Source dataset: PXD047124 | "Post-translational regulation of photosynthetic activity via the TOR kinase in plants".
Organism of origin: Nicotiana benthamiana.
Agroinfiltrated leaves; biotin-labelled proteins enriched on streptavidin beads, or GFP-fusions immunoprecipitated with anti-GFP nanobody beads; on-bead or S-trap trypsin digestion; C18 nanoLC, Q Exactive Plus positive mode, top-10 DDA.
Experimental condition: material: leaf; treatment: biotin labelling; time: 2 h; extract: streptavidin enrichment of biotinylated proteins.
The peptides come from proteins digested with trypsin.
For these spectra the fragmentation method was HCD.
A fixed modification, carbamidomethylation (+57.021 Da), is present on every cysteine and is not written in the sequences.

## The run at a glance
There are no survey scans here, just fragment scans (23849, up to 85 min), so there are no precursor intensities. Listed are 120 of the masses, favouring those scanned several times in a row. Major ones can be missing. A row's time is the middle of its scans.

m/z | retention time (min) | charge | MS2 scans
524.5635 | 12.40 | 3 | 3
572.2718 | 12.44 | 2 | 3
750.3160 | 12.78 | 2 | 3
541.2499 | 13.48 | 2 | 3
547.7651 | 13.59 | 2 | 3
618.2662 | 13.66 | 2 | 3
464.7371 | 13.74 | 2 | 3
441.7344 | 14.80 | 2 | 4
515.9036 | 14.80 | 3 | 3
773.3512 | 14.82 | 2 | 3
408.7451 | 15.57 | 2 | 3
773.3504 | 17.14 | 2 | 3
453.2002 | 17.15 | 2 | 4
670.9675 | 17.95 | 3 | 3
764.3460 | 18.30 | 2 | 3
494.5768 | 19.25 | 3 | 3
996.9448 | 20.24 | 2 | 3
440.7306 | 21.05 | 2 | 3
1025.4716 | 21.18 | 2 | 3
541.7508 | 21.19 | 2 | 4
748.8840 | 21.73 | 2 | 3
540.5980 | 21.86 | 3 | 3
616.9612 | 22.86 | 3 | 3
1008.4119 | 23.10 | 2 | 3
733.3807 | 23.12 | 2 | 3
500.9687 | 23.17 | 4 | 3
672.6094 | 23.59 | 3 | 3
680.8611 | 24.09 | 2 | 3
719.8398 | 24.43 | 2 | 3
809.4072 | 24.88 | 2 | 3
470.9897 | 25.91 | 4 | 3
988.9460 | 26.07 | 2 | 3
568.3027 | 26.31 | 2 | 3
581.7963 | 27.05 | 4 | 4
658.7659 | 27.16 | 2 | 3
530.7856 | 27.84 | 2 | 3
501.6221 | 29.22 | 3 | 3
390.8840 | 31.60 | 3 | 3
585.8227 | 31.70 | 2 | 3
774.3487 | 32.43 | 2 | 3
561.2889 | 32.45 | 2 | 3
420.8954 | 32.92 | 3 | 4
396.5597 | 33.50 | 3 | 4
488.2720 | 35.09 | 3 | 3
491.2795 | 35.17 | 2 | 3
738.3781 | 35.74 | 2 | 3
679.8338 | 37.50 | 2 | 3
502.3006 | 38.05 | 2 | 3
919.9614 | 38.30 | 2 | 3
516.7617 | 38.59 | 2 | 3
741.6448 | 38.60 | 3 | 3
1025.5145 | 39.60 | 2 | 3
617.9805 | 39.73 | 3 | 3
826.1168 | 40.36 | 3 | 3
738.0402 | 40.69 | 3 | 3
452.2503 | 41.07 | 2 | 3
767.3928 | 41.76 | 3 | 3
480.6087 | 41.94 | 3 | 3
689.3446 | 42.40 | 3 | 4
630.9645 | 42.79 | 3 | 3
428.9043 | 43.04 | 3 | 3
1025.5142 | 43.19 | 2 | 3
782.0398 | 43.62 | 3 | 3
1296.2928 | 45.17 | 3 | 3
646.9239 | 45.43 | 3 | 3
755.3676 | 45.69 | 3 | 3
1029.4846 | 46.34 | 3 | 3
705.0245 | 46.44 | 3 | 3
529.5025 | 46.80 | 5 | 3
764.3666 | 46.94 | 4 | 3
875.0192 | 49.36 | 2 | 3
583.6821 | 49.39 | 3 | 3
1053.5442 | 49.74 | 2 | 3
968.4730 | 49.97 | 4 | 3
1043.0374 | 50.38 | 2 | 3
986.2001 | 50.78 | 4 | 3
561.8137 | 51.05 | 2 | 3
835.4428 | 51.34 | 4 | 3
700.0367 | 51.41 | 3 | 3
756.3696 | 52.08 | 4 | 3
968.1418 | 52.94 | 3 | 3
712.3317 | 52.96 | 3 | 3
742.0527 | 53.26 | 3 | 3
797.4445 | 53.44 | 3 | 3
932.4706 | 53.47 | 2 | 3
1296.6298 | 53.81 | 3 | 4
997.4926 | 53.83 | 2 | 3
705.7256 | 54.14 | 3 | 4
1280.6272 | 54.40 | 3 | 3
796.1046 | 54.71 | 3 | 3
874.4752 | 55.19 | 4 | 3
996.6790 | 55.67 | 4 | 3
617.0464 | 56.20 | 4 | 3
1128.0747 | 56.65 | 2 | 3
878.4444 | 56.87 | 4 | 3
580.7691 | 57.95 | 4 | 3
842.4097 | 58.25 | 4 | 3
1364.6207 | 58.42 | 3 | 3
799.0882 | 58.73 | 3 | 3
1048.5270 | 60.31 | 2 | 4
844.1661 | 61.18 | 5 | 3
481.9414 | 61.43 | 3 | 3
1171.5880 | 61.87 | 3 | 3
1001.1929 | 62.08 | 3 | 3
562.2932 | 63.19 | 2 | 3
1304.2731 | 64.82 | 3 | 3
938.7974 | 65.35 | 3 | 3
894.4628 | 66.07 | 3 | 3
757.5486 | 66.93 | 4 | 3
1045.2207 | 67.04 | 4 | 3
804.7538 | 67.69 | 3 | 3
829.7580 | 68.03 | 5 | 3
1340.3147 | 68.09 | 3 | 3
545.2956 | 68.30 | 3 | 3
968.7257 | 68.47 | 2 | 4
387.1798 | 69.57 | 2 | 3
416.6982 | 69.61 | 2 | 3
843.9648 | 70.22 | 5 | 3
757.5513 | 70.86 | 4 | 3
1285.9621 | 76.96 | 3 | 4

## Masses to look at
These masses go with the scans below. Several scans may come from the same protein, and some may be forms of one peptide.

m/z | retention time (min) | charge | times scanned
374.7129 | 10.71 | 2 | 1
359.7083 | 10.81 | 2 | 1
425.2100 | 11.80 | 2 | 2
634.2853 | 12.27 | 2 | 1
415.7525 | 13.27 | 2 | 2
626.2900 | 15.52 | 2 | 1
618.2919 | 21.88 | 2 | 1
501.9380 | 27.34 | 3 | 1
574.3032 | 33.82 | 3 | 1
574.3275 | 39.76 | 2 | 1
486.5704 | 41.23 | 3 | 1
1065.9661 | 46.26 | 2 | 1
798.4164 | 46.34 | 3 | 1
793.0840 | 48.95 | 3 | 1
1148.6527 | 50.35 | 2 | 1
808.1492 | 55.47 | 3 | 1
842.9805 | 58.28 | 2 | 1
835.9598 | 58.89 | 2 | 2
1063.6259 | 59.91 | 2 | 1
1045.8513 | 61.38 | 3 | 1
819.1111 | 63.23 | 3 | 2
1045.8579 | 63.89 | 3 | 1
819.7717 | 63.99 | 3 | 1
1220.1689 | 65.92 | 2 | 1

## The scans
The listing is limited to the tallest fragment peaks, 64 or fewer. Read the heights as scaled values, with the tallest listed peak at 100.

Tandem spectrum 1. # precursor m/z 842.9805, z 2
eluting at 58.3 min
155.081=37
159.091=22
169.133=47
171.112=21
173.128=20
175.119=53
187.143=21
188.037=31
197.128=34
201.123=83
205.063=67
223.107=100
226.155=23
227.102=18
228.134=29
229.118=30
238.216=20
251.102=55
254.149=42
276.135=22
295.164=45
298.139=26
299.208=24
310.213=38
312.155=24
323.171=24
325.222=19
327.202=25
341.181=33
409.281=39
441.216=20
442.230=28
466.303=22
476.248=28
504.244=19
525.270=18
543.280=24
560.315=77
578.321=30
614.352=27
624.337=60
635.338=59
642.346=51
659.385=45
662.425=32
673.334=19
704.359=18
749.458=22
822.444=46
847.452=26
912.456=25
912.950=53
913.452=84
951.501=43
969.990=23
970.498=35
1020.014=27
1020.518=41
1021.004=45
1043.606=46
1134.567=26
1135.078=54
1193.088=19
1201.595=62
Fragment assignments:
  171.112 b2
  228.134 b3
  254.149 int. VGP
  295.164 y2
  299.208 a4
  310.213 int. PVL
  327.202 b4
  341.181 int. GPVS
  409.281 int. VPVL
  442.230 b5
  466.303 int. PVLVG
  525.270 b6-H2O
  543.280 b6
  560.315 y5-H2O
  578.321 y5
  614.352 a7
  624.337 b7-H2O
  635.338 y6
  642.346 b7
  1043.606 y10
Possible identities:
* GLGVDTVPVLVGPVSYL [99%]

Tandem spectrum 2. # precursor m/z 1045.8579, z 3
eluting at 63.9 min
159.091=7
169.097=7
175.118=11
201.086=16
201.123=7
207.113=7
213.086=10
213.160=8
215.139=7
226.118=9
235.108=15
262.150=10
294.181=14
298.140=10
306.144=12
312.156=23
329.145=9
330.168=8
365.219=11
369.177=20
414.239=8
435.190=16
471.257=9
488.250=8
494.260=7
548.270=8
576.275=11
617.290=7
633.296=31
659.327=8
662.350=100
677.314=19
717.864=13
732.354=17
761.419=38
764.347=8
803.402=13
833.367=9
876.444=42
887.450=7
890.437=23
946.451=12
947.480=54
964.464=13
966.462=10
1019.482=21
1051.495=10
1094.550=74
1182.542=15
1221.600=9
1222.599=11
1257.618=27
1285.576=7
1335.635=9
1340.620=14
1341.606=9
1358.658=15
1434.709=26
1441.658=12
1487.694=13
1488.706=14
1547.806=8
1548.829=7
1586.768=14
Fragment assignments:
  169.097 int. PA
  201.086 int. AE
  201.123 int. SL
  207.113 a2
  213.160 int. VL
  215.139 int. LT
  235.108 b2
  294.181 y2
  298.140 int. PAE
  306.144 b3
  312.156 int. DVP
  330.168 int. LES
  365.219 y3
  369.177 int. PAEA
  435.190 b4
  494.260 y4
  548.270 b5
  662.350 y6
  677.314 b6
  761.419 y7
  764.347 b7
  833.367 b8-H2O
  876.444 y8
  946.451 b9-H2O
  947.480 y9
  964.464 b9
  1051.495 b10
  1094.550 y10
  1221.600 b12
  1222.599 b12 13C
  1257.618 y11
  1335.635 b13
  1358.658 y12
  1434.709 b14
  1487.694 y13
  1488.706 y13 13C
  1547.806 b15
Possible identities:
* AYAELESSLSGLNVLTETYFADVPAEAFK [90%]

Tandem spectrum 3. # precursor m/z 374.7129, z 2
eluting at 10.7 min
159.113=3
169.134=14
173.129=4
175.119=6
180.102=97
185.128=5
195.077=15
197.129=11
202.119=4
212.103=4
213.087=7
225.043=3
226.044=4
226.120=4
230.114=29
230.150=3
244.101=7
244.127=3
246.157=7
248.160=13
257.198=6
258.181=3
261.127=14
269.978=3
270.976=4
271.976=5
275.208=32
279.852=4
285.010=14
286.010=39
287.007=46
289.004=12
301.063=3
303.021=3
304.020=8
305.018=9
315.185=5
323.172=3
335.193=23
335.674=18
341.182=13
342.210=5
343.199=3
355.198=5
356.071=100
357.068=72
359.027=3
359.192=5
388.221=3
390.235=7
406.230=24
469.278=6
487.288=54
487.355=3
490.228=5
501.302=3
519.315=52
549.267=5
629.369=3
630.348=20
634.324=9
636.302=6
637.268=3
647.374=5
Fragment assignments:
  202.119 a2
  212.103 b2-H2O
  213.087 b2-NH3
  230.114 b2
  230.150 y2-H2O
  248.160 y2
  315.185 y6-H2O++
  335.193 y3
  343.199 b3
  388.221 y4-H2O
  406.230 y4
  501.302 y5-H2O
  519.315 y5
  629.369 y6-H2O
  630.348 y6-NH3
  647.374 y6
Possible identities:
* TQLASTK [99%]

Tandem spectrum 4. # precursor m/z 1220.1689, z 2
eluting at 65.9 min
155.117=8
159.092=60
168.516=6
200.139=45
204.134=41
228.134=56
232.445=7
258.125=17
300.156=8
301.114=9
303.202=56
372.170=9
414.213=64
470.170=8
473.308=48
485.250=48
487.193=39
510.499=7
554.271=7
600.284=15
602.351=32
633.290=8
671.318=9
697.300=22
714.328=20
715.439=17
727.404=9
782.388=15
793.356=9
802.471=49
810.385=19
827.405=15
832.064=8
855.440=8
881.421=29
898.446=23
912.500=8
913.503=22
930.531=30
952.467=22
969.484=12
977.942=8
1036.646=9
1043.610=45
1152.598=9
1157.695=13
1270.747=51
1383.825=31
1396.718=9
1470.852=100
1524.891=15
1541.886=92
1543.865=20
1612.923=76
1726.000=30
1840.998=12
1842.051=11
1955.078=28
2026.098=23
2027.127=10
Fragment assignments:
  159.092 immonium W
  200.139 a2
  204.134 y2
  228.134 b2
  258.125 int. WA
  300.156 int. DLA
  301.114 int. AND
  303.202 y3
  414.213 b3
  473.308 y5
  485.250 b4
  487.193 int. WAND
  602.351 y6
  697.300 b6-NH3
  714.328 b6
  715.439 y7
  802.471 y8
  810.385 b7-NH3
  827.405 b7
  881.421 b8-NH3
  898.446 b8
  912.500 y9-H2O
  913.503 y9-NH3
  930.531 y9
  952.467 b9-NH3
  969.484 b9
  1043.610 y10
  1270.747 y12
  1383.825 y13
  1396.718 b13
  1470.852 y14
  1541.886 y15
  1612.923 y16
  1726.000 y17
  1955.078 y19
  2026.098 y20
Possible identities:
* NIWANDLAASLNLLQSLEGIVGK [99%]

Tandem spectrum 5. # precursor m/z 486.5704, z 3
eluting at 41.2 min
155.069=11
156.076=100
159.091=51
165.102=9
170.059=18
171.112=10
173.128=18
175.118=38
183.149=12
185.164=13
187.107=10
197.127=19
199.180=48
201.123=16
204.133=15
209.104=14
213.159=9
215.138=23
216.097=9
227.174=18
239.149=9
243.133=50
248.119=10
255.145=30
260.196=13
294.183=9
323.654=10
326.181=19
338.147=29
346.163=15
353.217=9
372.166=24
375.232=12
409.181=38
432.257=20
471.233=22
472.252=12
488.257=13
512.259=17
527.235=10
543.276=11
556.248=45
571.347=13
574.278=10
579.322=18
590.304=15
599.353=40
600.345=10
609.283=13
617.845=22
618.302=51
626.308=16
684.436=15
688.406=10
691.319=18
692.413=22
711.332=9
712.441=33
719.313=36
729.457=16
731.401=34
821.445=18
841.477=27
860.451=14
Fragment assignments:
  156.076 y1
  159.091 immonium W
  255.145 y2
  326.181 y3
  338.147 b3
  372.166 int. NWA
  409.181 b4
  471.233 int. NWAV
  512.259 y4
  556.248 b5
  609.283 y5-NH3
  626.308 y5
  691.319 a6
  719.313 b6
Possible identities:
* AEHAFYLNWAVH [99%]

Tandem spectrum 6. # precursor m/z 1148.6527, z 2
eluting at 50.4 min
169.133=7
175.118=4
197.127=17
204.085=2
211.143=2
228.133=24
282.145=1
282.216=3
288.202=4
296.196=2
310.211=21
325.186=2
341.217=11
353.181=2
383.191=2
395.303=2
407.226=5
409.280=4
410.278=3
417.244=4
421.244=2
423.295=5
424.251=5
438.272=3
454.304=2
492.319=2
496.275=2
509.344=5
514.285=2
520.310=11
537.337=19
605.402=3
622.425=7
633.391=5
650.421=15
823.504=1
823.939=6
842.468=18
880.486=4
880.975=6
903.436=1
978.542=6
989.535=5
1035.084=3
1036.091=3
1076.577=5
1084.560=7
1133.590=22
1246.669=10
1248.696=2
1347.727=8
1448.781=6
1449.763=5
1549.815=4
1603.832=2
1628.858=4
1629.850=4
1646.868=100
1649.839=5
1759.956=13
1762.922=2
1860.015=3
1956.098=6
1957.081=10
Fragment assignments:
  169.133 int. PV-CO
  175.118 y1
  197.127 int. PV
  211.143 int. LP
  228.133 b2
  288.202 y2
  310.211 int. LPV
  325.186 int. NLP
  341.217 b3
  417.244 y3
  421.244 b4-NH3
  423.295 int. LPVL
  424.251 int. NLPV
  438.272 b4
  509.344 a5
  514.285 int. PTTTI
  520.310 b5-NH3
  537.337 b5
  622.425 a6
  633.391 b6-NH3
  650.421 b6
  823.939 y15++
  842.468 y7
  880.486 y16++
  978.542 y18++
  989.535 y8
  1035.084 y19++
  1076.577 y9
  1133.590 y10
  1246.669 y11
  1347.727 y12
  1448.781 y13
  1549.815 y14
  1628.858 y15-H2O
  1629.850 y15-NH3
  1646.868 y15
  1759.956 y16
  1956.098 y18
Possible identities:
* LNLPVLPTTTIGSFPQTVELR [99%]

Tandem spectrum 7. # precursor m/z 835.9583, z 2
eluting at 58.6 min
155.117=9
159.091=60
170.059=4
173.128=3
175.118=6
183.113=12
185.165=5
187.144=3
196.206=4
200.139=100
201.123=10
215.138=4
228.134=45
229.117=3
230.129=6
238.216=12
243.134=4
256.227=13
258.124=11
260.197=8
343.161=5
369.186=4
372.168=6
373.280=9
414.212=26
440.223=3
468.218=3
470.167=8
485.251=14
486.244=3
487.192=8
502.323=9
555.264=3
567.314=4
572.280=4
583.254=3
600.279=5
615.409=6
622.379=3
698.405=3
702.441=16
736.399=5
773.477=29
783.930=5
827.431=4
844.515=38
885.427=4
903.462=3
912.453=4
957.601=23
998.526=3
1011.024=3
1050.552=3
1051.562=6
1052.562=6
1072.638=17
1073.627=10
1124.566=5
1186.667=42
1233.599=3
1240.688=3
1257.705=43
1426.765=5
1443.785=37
Fragment assignments:
  159.091 immonium W
  173.128 int. SL-CO
  183.113 int. SL-H2O
  200.139 a2
  201.123 int. SL
  215.138 int. LE-CO
  228.134 b2
  229.117 int. DL
  230.129 int. WA-CO
  243.134 int. LE
  258.124 int. WA
  260.197 y2
  343.161 int. NDL
  372.168 int. WAN
  373.280 y3
  414.212 b3
  485.251 b4
  487.192 int. WAND
  502.323 y4
  615.409 y5
  702.441 y6
  773.477 y7
  844.515 y8
  957.601 y9
  1186.667 y11
  1240.688 y12-NH3
  1257.705 y12
  1426.765 y13-NH3
  1443.785 y13
Possible identities:
* NIWANDLAASLELLK [99%]

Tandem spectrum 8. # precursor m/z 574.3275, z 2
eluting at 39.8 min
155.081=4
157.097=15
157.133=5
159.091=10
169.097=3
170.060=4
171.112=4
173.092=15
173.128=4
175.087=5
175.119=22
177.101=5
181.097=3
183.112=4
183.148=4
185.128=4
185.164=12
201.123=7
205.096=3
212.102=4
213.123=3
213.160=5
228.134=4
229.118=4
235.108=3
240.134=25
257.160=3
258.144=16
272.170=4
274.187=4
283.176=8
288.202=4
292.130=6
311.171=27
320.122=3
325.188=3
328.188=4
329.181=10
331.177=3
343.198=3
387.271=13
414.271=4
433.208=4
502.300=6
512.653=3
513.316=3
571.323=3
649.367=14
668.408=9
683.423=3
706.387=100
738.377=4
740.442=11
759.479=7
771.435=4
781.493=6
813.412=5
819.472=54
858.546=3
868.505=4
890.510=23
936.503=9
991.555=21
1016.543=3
Fragment assignments:
  155.081 int. TA-H2O
  157.097 b2
  157.133 int. AL-CO
  171.112 int. LG
  173.092 int. TA
  173.128 int. VT-CO
  175.119 y1
  177.101 int. GF-CO
  183.112 int. VT-H2O
  185.128 int. AL
  185.164 int. LV-CO
  201.123 int. VT
  205.096 int. GF
  213.160 int. LV
  229.118 int. DL
  240.134 b3-H2O
  257.160 y2-NH3
  258.144 b3
  274.187 y2
  311.171 b4-H2O
  320.122 int. GFD
  325.188 y5++
  328.188 int. DLV
  329.181 b4
  343.198 int. TALG
  387.271 y3
  433.208 int. LGFD
  502.300 y4
  649.367 y5
  706.387 y6
  819.472 y7
  890.510 y8
  991.555 y9
Possible identities:
* GVTALGFDLVR [99%]

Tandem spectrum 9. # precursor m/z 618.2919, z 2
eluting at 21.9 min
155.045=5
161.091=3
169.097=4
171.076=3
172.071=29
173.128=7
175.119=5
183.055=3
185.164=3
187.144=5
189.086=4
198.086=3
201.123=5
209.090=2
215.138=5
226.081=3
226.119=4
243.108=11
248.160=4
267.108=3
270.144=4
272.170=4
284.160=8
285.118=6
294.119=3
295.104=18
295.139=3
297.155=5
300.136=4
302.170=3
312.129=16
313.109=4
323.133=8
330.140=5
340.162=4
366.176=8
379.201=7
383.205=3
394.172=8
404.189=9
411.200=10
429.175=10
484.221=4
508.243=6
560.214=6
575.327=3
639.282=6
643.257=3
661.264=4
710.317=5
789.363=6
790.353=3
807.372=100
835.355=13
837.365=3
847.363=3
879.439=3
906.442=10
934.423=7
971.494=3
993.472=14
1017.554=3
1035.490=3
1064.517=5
Fragment assignments:
  155.045 b2-NH3
  169.097 int. PA
  172.071 b2
  226.081 b3-NH3
  243.108 b3
  248.160 y2
  284.160 int. SVP
  300.136 int. PAM
  312.129 b4-H2O
  330.140 b4
  379.201 y3
  404.189 y7++
  411.200 b5-H2O
  508.243 y4
  639.282 y5
  661.264 int. PAMEMT
  710.317 y6
  789.363 y7-H2O
  790.353 y7-NH3
  807.372 y7
  906.442 y8
  993.472 y9
  1064.517 y10
Possible identities:
* GNASVPAMEMTK [99%]

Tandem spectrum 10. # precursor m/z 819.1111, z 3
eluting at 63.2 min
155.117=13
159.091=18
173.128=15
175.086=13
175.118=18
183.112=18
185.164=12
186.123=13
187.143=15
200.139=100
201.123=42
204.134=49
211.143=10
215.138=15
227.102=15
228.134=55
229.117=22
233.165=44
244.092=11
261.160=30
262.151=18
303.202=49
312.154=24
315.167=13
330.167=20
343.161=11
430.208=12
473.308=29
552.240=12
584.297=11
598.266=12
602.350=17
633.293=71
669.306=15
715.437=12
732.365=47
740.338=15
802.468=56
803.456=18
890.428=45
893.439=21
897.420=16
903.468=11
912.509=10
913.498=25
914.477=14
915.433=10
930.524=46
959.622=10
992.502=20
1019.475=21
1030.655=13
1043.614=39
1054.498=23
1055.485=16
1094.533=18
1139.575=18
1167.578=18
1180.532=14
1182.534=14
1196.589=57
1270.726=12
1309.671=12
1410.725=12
Relative to scan 4, this peptide measures about 15.99 Da heavier. Recurring here: scan 4's y3, y5, y6, y7, y8, y9, y10 and y12. Shifted by that mass: that scan's b3 to 430.208.
Fragment assignments:
  159.091 immonium W
  173.128 int. SL-CO
  183.112 int. SL-H2O
  186.123 y2-H2O
  200.139 a2
  201.123 int. SL
  204.134 y2
  228.134 b2
  229.117 int. DL
  303.202 y3
  312.154 int. SLE-H2O
  315.167 int. SLN
  330.167 int. SLE
  343.161 int. NDL
  430.208 b3
  473.308 y5
  598.266 b5-NH3
  602.350 y6
  715.437 y7
  802.468 y8
  912.509 y9-H2O
  913.498 y9-NH3
  930.524 y9
  1043.614 y10
  1054.498 b10-H2O
  1055.485 b10-NH3
  1167.578 b11-H2O
  1270.726 y12
Possible identities:
* NIW[Oxidation]ANDLAASLNLLQSLEGIVGK [90%]

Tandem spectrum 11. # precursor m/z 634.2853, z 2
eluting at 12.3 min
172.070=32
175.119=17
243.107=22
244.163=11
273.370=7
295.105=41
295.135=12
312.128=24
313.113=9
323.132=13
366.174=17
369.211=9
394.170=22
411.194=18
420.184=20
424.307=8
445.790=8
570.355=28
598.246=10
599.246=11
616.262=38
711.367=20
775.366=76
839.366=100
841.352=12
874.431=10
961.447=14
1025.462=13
Fragment assignments:
  172.070 b2
  243.107 b3
  312.128 b4-H2O
  313.113 b4-NH3
  411.194 b5-H2O
  420.184 y7++
  839.366 y7
  1025.462 y9
Possible identities:
* GNASVPAM[Dioxidation]EMTK [25%]
* GNASVPAMEM[Dioxidation]TK [10%]
Same sequence; the site is what is uncertain.

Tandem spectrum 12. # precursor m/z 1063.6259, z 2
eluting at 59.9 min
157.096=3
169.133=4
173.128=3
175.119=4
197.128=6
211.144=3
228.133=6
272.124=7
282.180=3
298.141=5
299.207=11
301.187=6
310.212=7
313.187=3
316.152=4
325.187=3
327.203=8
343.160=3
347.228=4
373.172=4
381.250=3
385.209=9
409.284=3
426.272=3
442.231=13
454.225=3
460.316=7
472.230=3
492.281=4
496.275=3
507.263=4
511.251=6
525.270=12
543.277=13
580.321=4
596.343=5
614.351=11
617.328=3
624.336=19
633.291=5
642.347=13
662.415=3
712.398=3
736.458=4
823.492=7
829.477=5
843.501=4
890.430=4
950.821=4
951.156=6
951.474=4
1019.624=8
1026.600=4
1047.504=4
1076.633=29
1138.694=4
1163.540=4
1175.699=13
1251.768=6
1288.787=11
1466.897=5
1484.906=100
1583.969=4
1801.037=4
Against scan 1, this peptide measures about 441.29 Da heavier. Recurring here: scan 1's b3, b4, b5, b6 and b7. Shifted by that mass: scan 1's y2 to 736.458 (y6 here), y5 to 1019.624 (y9 here), y6 to 1076.633 (y10 here), y10 to 1484.906 (y14 here).
Fragment assignments:
  157.096 int. GV
  169.133 int. VP-CO
  197.128 int. VP
  228.133 b3
  272.124 int. GVD
  298.141 int. VDT-H2O
  299.207 a4
  310.212 int. PVL
  316.152 int. VDT
  327.203 b4
  347.228 y3
  373.172 int. GVDT
  385.209 int. LGVD
  442.231 b5
  460.316 y4
  525.270 b6-H2O
  543.277 b6
  614.351 a7
  624.336 b7-H2O
  642.347 b7
  736.458 y6
  823.492 y7
  1019.624 y9
  1026.600 y20-NH3++
  1076.633 y10
  1175.699 y11
  1288.787 y12
  1466.897 y14-H2O
  1484.906 y14
  1583.969 y15
Possible identities:
* GLGVDTVPVLVGPVSYLLLSK [99%]

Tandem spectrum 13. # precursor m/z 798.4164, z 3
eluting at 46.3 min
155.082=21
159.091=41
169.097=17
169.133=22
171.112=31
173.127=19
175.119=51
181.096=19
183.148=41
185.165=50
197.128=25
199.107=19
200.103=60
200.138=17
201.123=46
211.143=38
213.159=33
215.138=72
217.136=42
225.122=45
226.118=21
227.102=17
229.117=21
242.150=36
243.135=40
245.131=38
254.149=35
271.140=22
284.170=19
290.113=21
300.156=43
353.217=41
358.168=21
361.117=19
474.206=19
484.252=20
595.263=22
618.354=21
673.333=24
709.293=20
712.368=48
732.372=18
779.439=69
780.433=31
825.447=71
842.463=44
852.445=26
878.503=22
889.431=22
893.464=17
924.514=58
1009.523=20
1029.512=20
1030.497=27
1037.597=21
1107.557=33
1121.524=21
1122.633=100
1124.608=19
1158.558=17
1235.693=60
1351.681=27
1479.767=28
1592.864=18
Fragment assignments:
  159.091 immonium W
  200.103 b3
  271.140 b4
  284.170 y2
  358.168 b5
  484.252 y4
  618.354 y11++
  673.333 b7
  712.368 y6
  825.447 y7
  852.445 y15-NH3++
  924.514 y8
  1009.523 y17-H2O++
  1029.512 b10
  1037.597 y9
  1158.558 b11
  1235.693 y11
  1479.767 y13
  1592.864 y14
Possible identities:
* AAGASW[Oxidation]IQLDEPTLVLDLEAHK [70%]

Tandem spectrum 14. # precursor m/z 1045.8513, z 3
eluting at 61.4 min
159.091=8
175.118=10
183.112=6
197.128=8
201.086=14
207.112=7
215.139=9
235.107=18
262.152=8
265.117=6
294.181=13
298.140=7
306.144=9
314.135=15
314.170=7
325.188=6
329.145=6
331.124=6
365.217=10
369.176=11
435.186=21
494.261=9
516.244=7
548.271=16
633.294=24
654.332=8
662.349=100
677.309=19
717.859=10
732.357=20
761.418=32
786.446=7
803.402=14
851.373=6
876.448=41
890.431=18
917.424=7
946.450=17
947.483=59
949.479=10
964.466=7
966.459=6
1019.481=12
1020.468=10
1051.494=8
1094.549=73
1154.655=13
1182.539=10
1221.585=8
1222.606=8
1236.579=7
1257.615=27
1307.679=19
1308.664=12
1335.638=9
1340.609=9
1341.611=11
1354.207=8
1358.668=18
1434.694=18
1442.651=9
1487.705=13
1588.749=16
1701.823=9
The same precursor as scan 2, but 3 min earlier. The peaks in common include scan 2's y6, y7, y8, y9, y10, y11, y12 and y13.
Fragment assignments:
  183.112 y3++
  197.128 int. VP
  201.086 int. AE
  207.112 a2
  215.139 int. LT
  235.107 b2
  265.117 int. TY
  294.181 y2
  298.140 int. PAE
  306.144 b3
  314.170 int. AEL
  365.217 y3
  369.176 int. PAEA
  435.186 b4
  494.261 y4
  516.244 int. PAEAF
  548.271 b5
  662.349 y6
  677.309 b6
  761.418 y7
  851.373 b8
  876.448 y8
  946.450 b9-H2O
  947.483 y9
  964.466 b9
  1051.494 b10
  1094.549 y10
  1257.615 y11
  1335.638 b13
  1358.668 y12
  1434.694 b14
  1487.705 y13
  1588.749 y14
  1701.823 y15
Possible identities:
* AYAELESSLSGLNVLTETYFADVPAEAFK [99%]

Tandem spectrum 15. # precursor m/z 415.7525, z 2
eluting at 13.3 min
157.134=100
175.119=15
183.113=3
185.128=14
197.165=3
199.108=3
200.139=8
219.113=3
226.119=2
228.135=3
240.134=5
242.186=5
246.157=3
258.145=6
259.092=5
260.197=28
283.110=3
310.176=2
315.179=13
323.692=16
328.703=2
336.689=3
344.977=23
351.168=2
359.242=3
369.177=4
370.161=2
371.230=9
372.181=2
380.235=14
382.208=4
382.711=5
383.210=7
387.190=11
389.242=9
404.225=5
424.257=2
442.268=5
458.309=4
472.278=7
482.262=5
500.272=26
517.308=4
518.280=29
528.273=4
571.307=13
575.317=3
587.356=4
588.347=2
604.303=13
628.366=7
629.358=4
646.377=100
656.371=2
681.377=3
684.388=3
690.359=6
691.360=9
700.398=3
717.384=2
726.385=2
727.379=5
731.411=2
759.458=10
Fragment assignments:
  157.134 a2
  185.128 b2
  240.134 int. KE-H2O
  242.186 y2-H2O
  258.145 int. KE
  259.092 int. EE
  260.197 y2
  315.179 y5-NH3++
  323.692 y5++
  369.177 int. KEE-H2O
  371.230 y3-H2O
  380.235 y6++
  387.190 int. KEE
  389.242 y3
  424.257 b4-H2O
  442.268 b4
  500.272 y4-H2O
  518.280 y4
  571.307 b5
  628.366 y5-H2O
  629.358 y5-NH3
  646.377 y5
  684.388 b6
  759.458 y6
Possible identities:
* AIKEEIK [98%]

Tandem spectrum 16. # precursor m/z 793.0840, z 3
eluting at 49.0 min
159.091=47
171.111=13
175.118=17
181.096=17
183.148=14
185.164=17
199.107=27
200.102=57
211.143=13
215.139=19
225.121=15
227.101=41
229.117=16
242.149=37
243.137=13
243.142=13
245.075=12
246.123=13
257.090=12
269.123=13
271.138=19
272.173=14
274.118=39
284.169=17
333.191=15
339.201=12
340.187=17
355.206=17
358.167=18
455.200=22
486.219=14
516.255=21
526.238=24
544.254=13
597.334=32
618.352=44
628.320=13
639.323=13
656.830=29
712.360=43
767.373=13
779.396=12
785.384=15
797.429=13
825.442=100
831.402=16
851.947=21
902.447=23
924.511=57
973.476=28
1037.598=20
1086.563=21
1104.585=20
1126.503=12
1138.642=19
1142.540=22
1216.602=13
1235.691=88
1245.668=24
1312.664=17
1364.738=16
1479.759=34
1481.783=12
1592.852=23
Fragment assignments:
  159.091 immonium W
  171.111 int. PT-CO
  181.096 int. PT-H2O
  199.107 int. PT
  200.102 b3
  215.139 int. TL
  227.101 int. EP
  229.117 int. LD
  242.149 int. IQ
  243.142 a4
  245.075 int. DE
  246.123 int. SW-CO
  271.138 b4
  274.118 int. SW
  284.169 y2
  355.206 y3
  358.167 b5
  486.219 int. QLDE
  516.255 a6
  526.238 b6-H2O
  544.254 b6
  597.334 y5
  618.352 y11++
  639.323 b7-H2O
  712.360 y6
  767.373 b8-H2O
  785.384 b8
  825.442 y7
  851.947 y15-H2O++
  924.511 y8
  1037.598 y9
  1138.642 y10
  1142.540 b11
  1235.691 y11
  1364.738 y12
  1479.759 y13
  1592.852 y14
Possible identities:
* AAGASWIQLDEPTLVLDLEAHK [99%]

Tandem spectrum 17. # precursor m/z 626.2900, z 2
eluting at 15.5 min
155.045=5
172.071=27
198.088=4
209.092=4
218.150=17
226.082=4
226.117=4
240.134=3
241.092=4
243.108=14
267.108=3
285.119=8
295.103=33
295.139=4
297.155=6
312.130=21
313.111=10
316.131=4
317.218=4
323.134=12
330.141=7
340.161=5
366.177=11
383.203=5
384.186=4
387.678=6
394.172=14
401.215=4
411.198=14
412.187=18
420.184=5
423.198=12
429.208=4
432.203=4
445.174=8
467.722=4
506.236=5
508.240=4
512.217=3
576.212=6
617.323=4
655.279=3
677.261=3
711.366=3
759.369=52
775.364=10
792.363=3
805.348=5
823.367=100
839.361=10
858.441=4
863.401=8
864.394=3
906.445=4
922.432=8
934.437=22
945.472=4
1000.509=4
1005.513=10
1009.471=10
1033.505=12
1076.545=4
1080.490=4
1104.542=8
Relative to scan 9, the neutral mass is about 16.00 Da heavier. The peaks in common include scan 9's b2, b3, b4 and y4. Moved by the same mass, divided by the ion's charge: scan 9's y5 to 655.279, y7 to 823.367, y7++ to 412.187, y8 to 922.432, y9 to 1009.471.
Fragment assignments:
  155.045 b2-NH3
  172.071 b2
  226.082 b3-NH3
  243.108 b3
  312.130 b4-H2O
  313.111 b4-NH3
  316.131 int. PAM[Oxidation]
  330.141 b4
  401.215 a5
  411.198 b5-H2O
  412.187 y7++
  429.208 b5
  445.174 int. PAM[Oxidation]E
  508.240 y4
  576.212 int. PAM[Oxidation]EM
  655.279 y5
  677.261 int. PAM[Oxidation]EMT
  759.369 y7-CH4SO
  805.348 y7-H2O
  823.367 y7
  858.441 y8-CH4SO
  922.432 y8
  945.472 y9-CH4SO
  1009.471 y9
  1080.490 y10
Possible identities:
* GNASVPAM[Oxidation]EMTK [80%]
* GNASVPAMEM[Oxidation]TK [20%]
Same sequence; the site is what is uncertain.

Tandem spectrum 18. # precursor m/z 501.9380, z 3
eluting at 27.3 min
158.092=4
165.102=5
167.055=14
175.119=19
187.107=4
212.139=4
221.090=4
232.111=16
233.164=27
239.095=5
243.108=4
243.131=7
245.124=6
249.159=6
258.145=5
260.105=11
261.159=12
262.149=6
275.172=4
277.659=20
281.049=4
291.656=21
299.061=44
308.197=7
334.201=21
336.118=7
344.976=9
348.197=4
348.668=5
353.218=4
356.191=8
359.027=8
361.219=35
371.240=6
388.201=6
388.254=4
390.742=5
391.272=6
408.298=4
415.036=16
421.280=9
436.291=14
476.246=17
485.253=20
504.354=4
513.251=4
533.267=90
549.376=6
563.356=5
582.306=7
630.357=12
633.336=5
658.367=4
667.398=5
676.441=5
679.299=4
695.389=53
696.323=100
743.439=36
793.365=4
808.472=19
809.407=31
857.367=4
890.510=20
Fragment assignments:
  158.092 y1-NH3
  175.119 y1
  187.107 int. VS
  221.090 int. YG
  232.111 a2
  243.131 b4++
  245.124 y2-NH3
  260.105 b2
  262.149 y2
  291.656 b5++
  308.197 int. PPI
  336.118 int. YGD
  348.197 b6++
  348.668 y6++
  361.219 y3
  388.201 b3
  421.280 int. PPII
  436.291 int. KPPI
  476.246 y4
  485.253 b4
  533.267 y5
  582.306 b5
  667.398 a6
  679.299 y6-NH3
  695.389 b6
  696.323 y6
  808.472 b7
  809.407 y7
Possible identities:
* CVKPPIIYGDVSR [99%]

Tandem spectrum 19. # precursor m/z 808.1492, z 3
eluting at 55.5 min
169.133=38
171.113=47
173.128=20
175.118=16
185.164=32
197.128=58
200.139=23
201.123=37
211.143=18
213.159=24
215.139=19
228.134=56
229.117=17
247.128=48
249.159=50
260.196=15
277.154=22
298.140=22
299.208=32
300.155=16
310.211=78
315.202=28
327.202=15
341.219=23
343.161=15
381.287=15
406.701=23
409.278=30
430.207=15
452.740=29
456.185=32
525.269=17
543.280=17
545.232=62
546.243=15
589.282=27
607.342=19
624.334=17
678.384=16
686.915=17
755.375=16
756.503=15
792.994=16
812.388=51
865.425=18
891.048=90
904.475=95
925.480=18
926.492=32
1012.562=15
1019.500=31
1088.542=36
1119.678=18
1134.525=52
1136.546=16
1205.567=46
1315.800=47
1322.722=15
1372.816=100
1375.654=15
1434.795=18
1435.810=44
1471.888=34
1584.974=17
Relative to scan 12, the neutral mass is about 296.19 Da heavier. Shared peaks include that scan's b3, b4 and b6. Shifted by that mass: that scan's y4 to 756.503 (y7 here), y7 to 1119.678 (y10 here), y9 to 1315.800 (y12 here), y10 to 1372.816 (y13 here), y11 to 1471.888 (y14 here).
Fragment assignments:
  171.113 b2
  200.139 a3
  201.123 y2-NH3
  228.134 b3
  299.208 a4
  310.211 int. PVL
  315.202 y3
  327.202 b4
  409.278 int. VPVL
  525.269 b6-H2O
  543.280 b6
  624.334 b7-H2O
  686.915 y13++
  756.503 y7
  792.994 y15++
  891.048 y17++
  1119.678 y10
  1315.800 y12
  1372.816 y13
  1471.888 y14
  1584.974 y15
Possible identities:
* GLGVDTVPVLVGPVSYLLLSKPAK [99%]

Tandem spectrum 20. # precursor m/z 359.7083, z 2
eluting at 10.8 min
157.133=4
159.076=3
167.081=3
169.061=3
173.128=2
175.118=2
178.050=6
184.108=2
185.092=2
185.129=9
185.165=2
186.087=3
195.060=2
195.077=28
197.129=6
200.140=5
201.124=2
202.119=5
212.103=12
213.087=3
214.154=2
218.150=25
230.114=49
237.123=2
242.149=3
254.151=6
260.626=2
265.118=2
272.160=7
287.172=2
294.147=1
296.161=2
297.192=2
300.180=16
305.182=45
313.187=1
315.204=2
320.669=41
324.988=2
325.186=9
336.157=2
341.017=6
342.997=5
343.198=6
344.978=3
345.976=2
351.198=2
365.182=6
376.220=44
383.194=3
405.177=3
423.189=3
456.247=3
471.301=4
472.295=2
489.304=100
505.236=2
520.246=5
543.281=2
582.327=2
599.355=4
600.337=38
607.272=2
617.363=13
Fragment assignments:
  157.133 int. LA-CO
  159.076 int. AS
  185.129 int. LA
  200.140 y2-H2O
  201.124 y2-NH3
  202.119 a2
  212.103 b2-H2O
  213.087 b2-NH3
  214.154 int. QL-CO
  218.150 y2
  230.114 b2
  242.149 int. QL
  254.151 int. LAS-H2O
  272.160 int. LAS
  287.172 y3-H2O
  300.180 y6-H2O++
  305.182 y3
  313.187 int. QLA
  315.204 a3
  325.186 b3-H2O
  343.198 b3
  351.198 parent-NH3++
  376.220 y4
  489.304 y5
  599.355 y6-H2O
  600.337 y6-NH3
  617.363 y6
Possible identities:
* TQLASAK [99%]

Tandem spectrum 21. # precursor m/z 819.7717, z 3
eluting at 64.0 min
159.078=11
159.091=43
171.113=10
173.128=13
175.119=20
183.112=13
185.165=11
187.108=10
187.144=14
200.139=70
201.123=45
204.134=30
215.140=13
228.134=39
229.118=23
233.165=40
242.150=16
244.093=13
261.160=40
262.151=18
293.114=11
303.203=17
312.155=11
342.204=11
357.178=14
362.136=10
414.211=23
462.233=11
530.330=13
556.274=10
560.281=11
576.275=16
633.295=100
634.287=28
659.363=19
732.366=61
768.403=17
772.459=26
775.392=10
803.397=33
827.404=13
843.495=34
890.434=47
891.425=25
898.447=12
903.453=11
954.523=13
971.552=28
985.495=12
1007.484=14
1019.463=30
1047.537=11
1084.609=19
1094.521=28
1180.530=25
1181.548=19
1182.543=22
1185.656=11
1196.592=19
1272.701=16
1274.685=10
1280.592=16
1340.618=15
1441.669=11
Fragment assignments:
  159.091 immonium W
  187.108 y2-NH3
  200.139 a2
  204.134 y2
  228.134 b2
  303.203 y3
  357.178 int. LEN
  414.211 b3
  530.330 y5
  659.363 y6
  772.459 y7
  827.404 b7
  843.495 y8
  898.447 b8
  954.523 y9-NH3
  971.552 y9
  1272.701 y12
Possible identities:
* NIWANDLASSLSTLQALENIVGK [99%]

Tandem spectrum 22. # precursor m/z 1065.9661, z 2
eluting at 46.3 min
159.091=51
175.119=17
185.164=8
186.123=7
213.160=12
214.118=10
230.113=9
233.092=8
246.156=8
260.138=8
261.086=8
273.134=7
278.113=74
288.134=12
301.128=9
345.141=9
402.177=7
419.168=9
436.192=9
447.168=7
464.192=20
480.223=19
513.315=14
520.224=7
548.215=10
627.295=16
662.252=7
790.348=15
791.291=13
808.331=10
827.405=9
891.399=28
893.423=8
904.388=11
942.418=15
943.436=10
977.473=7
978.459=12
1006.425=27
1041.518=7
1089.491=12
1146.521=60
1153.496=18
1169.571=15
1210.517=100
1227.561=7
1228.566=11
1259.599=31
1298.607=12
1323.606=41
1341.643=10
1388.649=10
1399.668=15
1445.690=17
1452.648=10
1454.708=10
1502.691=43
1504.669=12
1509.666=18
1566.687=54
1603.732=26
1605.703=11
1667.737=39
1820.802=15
Fragment assignments:
  159.091 immonium W
  175.119 y1
  246.156 y2
  260.138 int. WT-CO
  261.086 b2-NH3
  273.134 int. NW-CO
  278.113 b2
  288.134 int. WT
  301.128 int. NW
  345.141 int. TGGE
  402.177 int. NWT
  447.168 b3-NH3
  464.192 b3
  480.223 y4
  548.215 b4-NH3
  627.295 y5
  662.252 b6-NH3
  790.348 y6
  791.291 b7-NH3
  808.331 b7
  827.405 y7-CH4SO
  891.399 y7
  904.388 b8-NH3
  1006.425 y8
  1089.491 y9-CH4SO
  1146.521 y10-CH4SO
  1153.496 y9
  1210.517 y10
  1259.599 y11-CH4SO
  1323.606 y11
  1388.649 y12-CH4SO
  1452.648 y12
  1502.691 y14-CH4SO
  1509.666 y13
  1566.687 y14
  1603.732 y15-CH4SO
  1667.737 y15
Possible identities:
* YNWTGGEIGFDTYFSM[Oxidation]AR [99%]

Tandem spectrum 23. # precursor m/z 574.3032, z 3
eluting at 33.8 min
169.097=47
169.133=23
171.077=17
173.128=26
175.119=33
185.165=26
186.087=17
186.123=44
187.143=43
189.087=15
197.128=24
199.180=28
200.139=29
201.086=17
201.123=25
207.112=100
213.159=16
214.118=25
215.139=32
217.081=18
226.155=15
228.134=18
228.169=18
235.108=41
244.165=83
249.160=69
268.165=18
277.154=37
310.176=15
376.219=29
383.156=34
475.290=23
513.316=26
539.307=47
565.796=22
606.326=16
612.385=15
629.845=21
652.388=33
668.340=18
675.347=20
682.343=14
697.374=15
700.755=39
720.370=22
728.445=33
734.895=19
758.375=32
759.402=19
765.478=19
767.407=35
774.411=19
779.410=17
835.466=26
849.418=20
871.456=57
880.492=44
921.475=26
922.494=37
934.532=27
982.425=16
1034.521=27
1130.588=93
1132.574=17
Fragment assignments:
  200.139 y2-H2O
  201.123 y2-NH3
  207.112 a2
  235.108 b2
  376.219 y4
  475.290 y5
  565.796 y11++
  606.326 y6
  629.845 y12++
  720.370 y7
  734.895 y14-H2O++
  759.402 b7
  779.410 y15++
  849.418 y8
  1130.588 y11
Possible identities:
* YAEVKPALENMVSAAK [99%]
Looks chimeric with: APVIVFNYPK [z=2] - b2 169.097, y2 244.165, b3 268.165, y5 668.340, y6 767.407, y7 880.492

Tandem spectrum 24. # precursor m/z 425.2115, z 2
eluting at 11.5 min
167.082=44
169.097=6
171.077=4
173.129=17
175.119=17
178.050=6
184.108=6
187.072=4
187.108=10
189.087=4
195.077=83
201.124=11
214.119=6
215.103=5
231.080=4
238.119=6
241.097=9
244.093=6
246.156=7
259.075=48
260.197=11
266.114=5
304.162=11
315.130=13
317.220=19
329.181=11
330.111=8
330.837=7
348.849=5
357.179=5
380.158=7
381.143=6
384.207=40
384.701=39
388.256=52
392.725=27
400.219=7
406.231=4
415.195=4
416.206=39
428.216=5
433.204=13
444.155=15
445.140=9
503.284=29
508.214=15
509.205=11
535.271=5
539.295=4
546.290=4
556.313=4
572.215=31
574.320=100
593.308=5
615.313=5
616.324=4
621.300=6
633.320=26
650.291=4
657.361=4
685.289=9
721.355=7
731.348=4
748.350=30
Fragment assignments:
  244.093 int. DAG
  259.075 b2-NH3
  260.197 y2
  315.130 int. ADAG
  317.220 y3
  330.111 b3-NH3
  357.179 int. DAGI
  388.256 y4
  416.206 parent-H2O++
  444.155 b4-H2O
  445.140 b4-NH3
  503.284 y5
  556.313 y6-H2O
  572.215 b6-H2O
  574.320 y6
  657.361 y7-CH4SO
  721.355 y7
Possible identities:
* QM[Oxidation]ADAGIK [99%]

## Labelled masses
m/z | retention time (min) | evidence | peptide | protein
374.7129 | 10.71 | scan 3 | TQLASTK | a variant or close relative of 5-methyltetrahydropteroyltriglutamate--homocysteine S-methyltransferase (A0A1S3ZYM9)
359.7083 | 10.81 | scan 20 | TQLASAK | 5-methyltetrahydropteroyltriglutamate--homocysteine S-methyltransferase (A0A1S3ZYM9)
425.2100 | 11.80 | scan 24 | QM[Oxidation]ADAGIK | 5-methyltetrahydropteroyltriglutamate--homocysteine S-methyltransferase (A0A1S3ZYM9)
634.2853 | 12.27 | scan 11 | GNASVPAM[Dioxidation]EMTK (only a guess) | 5-methyltetrahydropteroyltriglutamate--homocysteine S-methyltransferase (A0A1S3ZYM9), if the peptide is right
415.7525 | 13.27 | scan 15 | AIKEEIK | 5-methyltetrahydropteroyltriglutamate--homocysteine S-methyltransferase (A0A1S3ZYM9)
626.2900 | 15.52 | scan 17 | GNASVPAM[Oxidation]EMTK (site uncertain) | 5-methyltetrahydropteroyltriglutamate--homocysteine S-methyltransferase (A0A1S3ZYM9)
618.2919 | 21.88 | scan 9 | GNASVPAMEMTK | 5-methyltetrahydropteroyltriglutamate--homocysteine S-methyltransferase (A0A1S3ZYM9)
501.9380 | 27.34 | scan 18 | CVKPPIIYGDVSR | 5-methyltetrahydropteroyltriglutamate--homocysteine S-methyltransferase (A0A1S3ZYM9)
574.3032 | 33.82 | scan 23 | YAEVKPALENMVSAAK | a variant or close relative of 5-methyltetrahydropteroyltriglutamate--homocysteine S-methyltransferase (A0A1S3ZYM9)
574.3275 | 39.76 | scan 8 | GVTALGFDLVR | a variant or close relative of 5-methyltetrahydropteroyltriglutamate--homocysteine S-methyltransferase (A0A1S3ZYM9)
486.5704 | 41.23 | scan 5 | AEHAFYLNWAVH | a variant or close relative of 5-methyltetrahydropteroyltriglutamate--homocysteine S-methyltransferase (A0A1S3ZYM9)
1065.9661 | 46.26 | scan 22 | YNWTGGEIGFDTYFSM[Oxidation]AR | 5-methyltetrahydropteroyltriglutamate--homocysteine S-methyltransferase (A0A1S3ZYM9)
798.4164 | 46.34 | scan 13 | AAGASW[Oxidation]IQLDEPTLVLDLEAHK (uncertain) | a variant or close relative of 5-methyltetrahydropteroyltriglutamate--homocysteine S-methyltransferase (A0A1S3ZYM9), if the peptide is right
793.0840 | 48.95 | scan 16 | AAGASWIQLDEPTLVLDLEAHK | a variant or close relative of 5-methyltetrahydropteroyltriglutamate--homocysteine S-methyltransferase (A0A1S3ZYM9)
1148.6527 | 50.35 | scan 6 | LNLPVLPTTTIGSFPQTVELR | a variant or close relative of 5-methyltetrahydropteroyltriglutamate--homocysteine S-methyltransferase (A0A1S3ZYM9)
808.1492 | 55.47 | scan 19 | GLGVDTVPVLVGPVSYLLLSKPAK | 5-methyltetrahydropteroyltriglutamate--homocysteine S-methyltransferase (A0A1S3ZYM9)
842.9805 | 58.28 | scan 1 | GLGVDTVPVLVGPVSYL | 5-methyltetrahydropteroyltriglutamate--homocysteine S-methyltransferase (A0A1S3ZYM9)
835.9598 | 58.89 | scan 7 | NIWANDLAASLELLK | a variant or close relative of 5-methyltetrahydropteroyltriglutamate--homocysteine S-methyltransferase (A0A1S3ZYM9)
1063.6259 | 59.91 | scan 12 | GLGVDTVPVLVGPVSYLLLSK | 5-methyltetrahydropteroyltriglutamate--homocysteine S-methyltransferase (A0A1S3ZYM9)
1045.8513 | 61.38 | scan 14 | AYAELESSLSGLNVLTETYFADVPAEAFK | a variant or close relative of 5-methyltetrahydropteroyltriglutamate--homocysteine S-methyltransferase (A0A1S3ZYM9)
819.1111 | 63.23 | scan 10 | NIW[Oxidation]ANDLAASLNLLQSLEGIVGK | 5-methyltetrahydropteroyltriglutamate--homocysteine S-methyltransferase (A0A1S3ZYM9)
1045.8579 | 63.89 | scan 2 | AYAELESSLSGLNVLTETYFADVPAEAFK | a variant or close relative of 5-methyltetrahydropteroyltriglutamate--homocysteine S-methyltransferase (A0A1S3ZYM9)
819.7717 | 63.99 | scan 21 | NIWANDLASSLSTLQALENIVGK | a variant or close relative of 5-methyltetrahydropteroyltriglutamate--homocysteine S-methyltransferase (A0A1S3ZYM9)
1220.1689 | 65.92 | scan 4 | NIWANDLAASLNLLQSLEGIVGK | 5-methyltetrahydropteroyltriglutamate--homocysteine S-methyltransferase (A0A1S3ZYM9)

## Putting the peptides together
- Scans 1, 2, 3, 4, 5, 6, 7, 8, 9, 10, 12, 14, 15, 16, 17, 18, 19, 20, 21, 22, 23 and 24: 19 peptides of 5-methyltetrahydropteroyltriglutamate--homocysteine S-methyltransferase (LOC107791827, A0A1S3ZYM9, Nicotiana tabacum) or of its close relatives. Scans 11 and 13 may belong here too.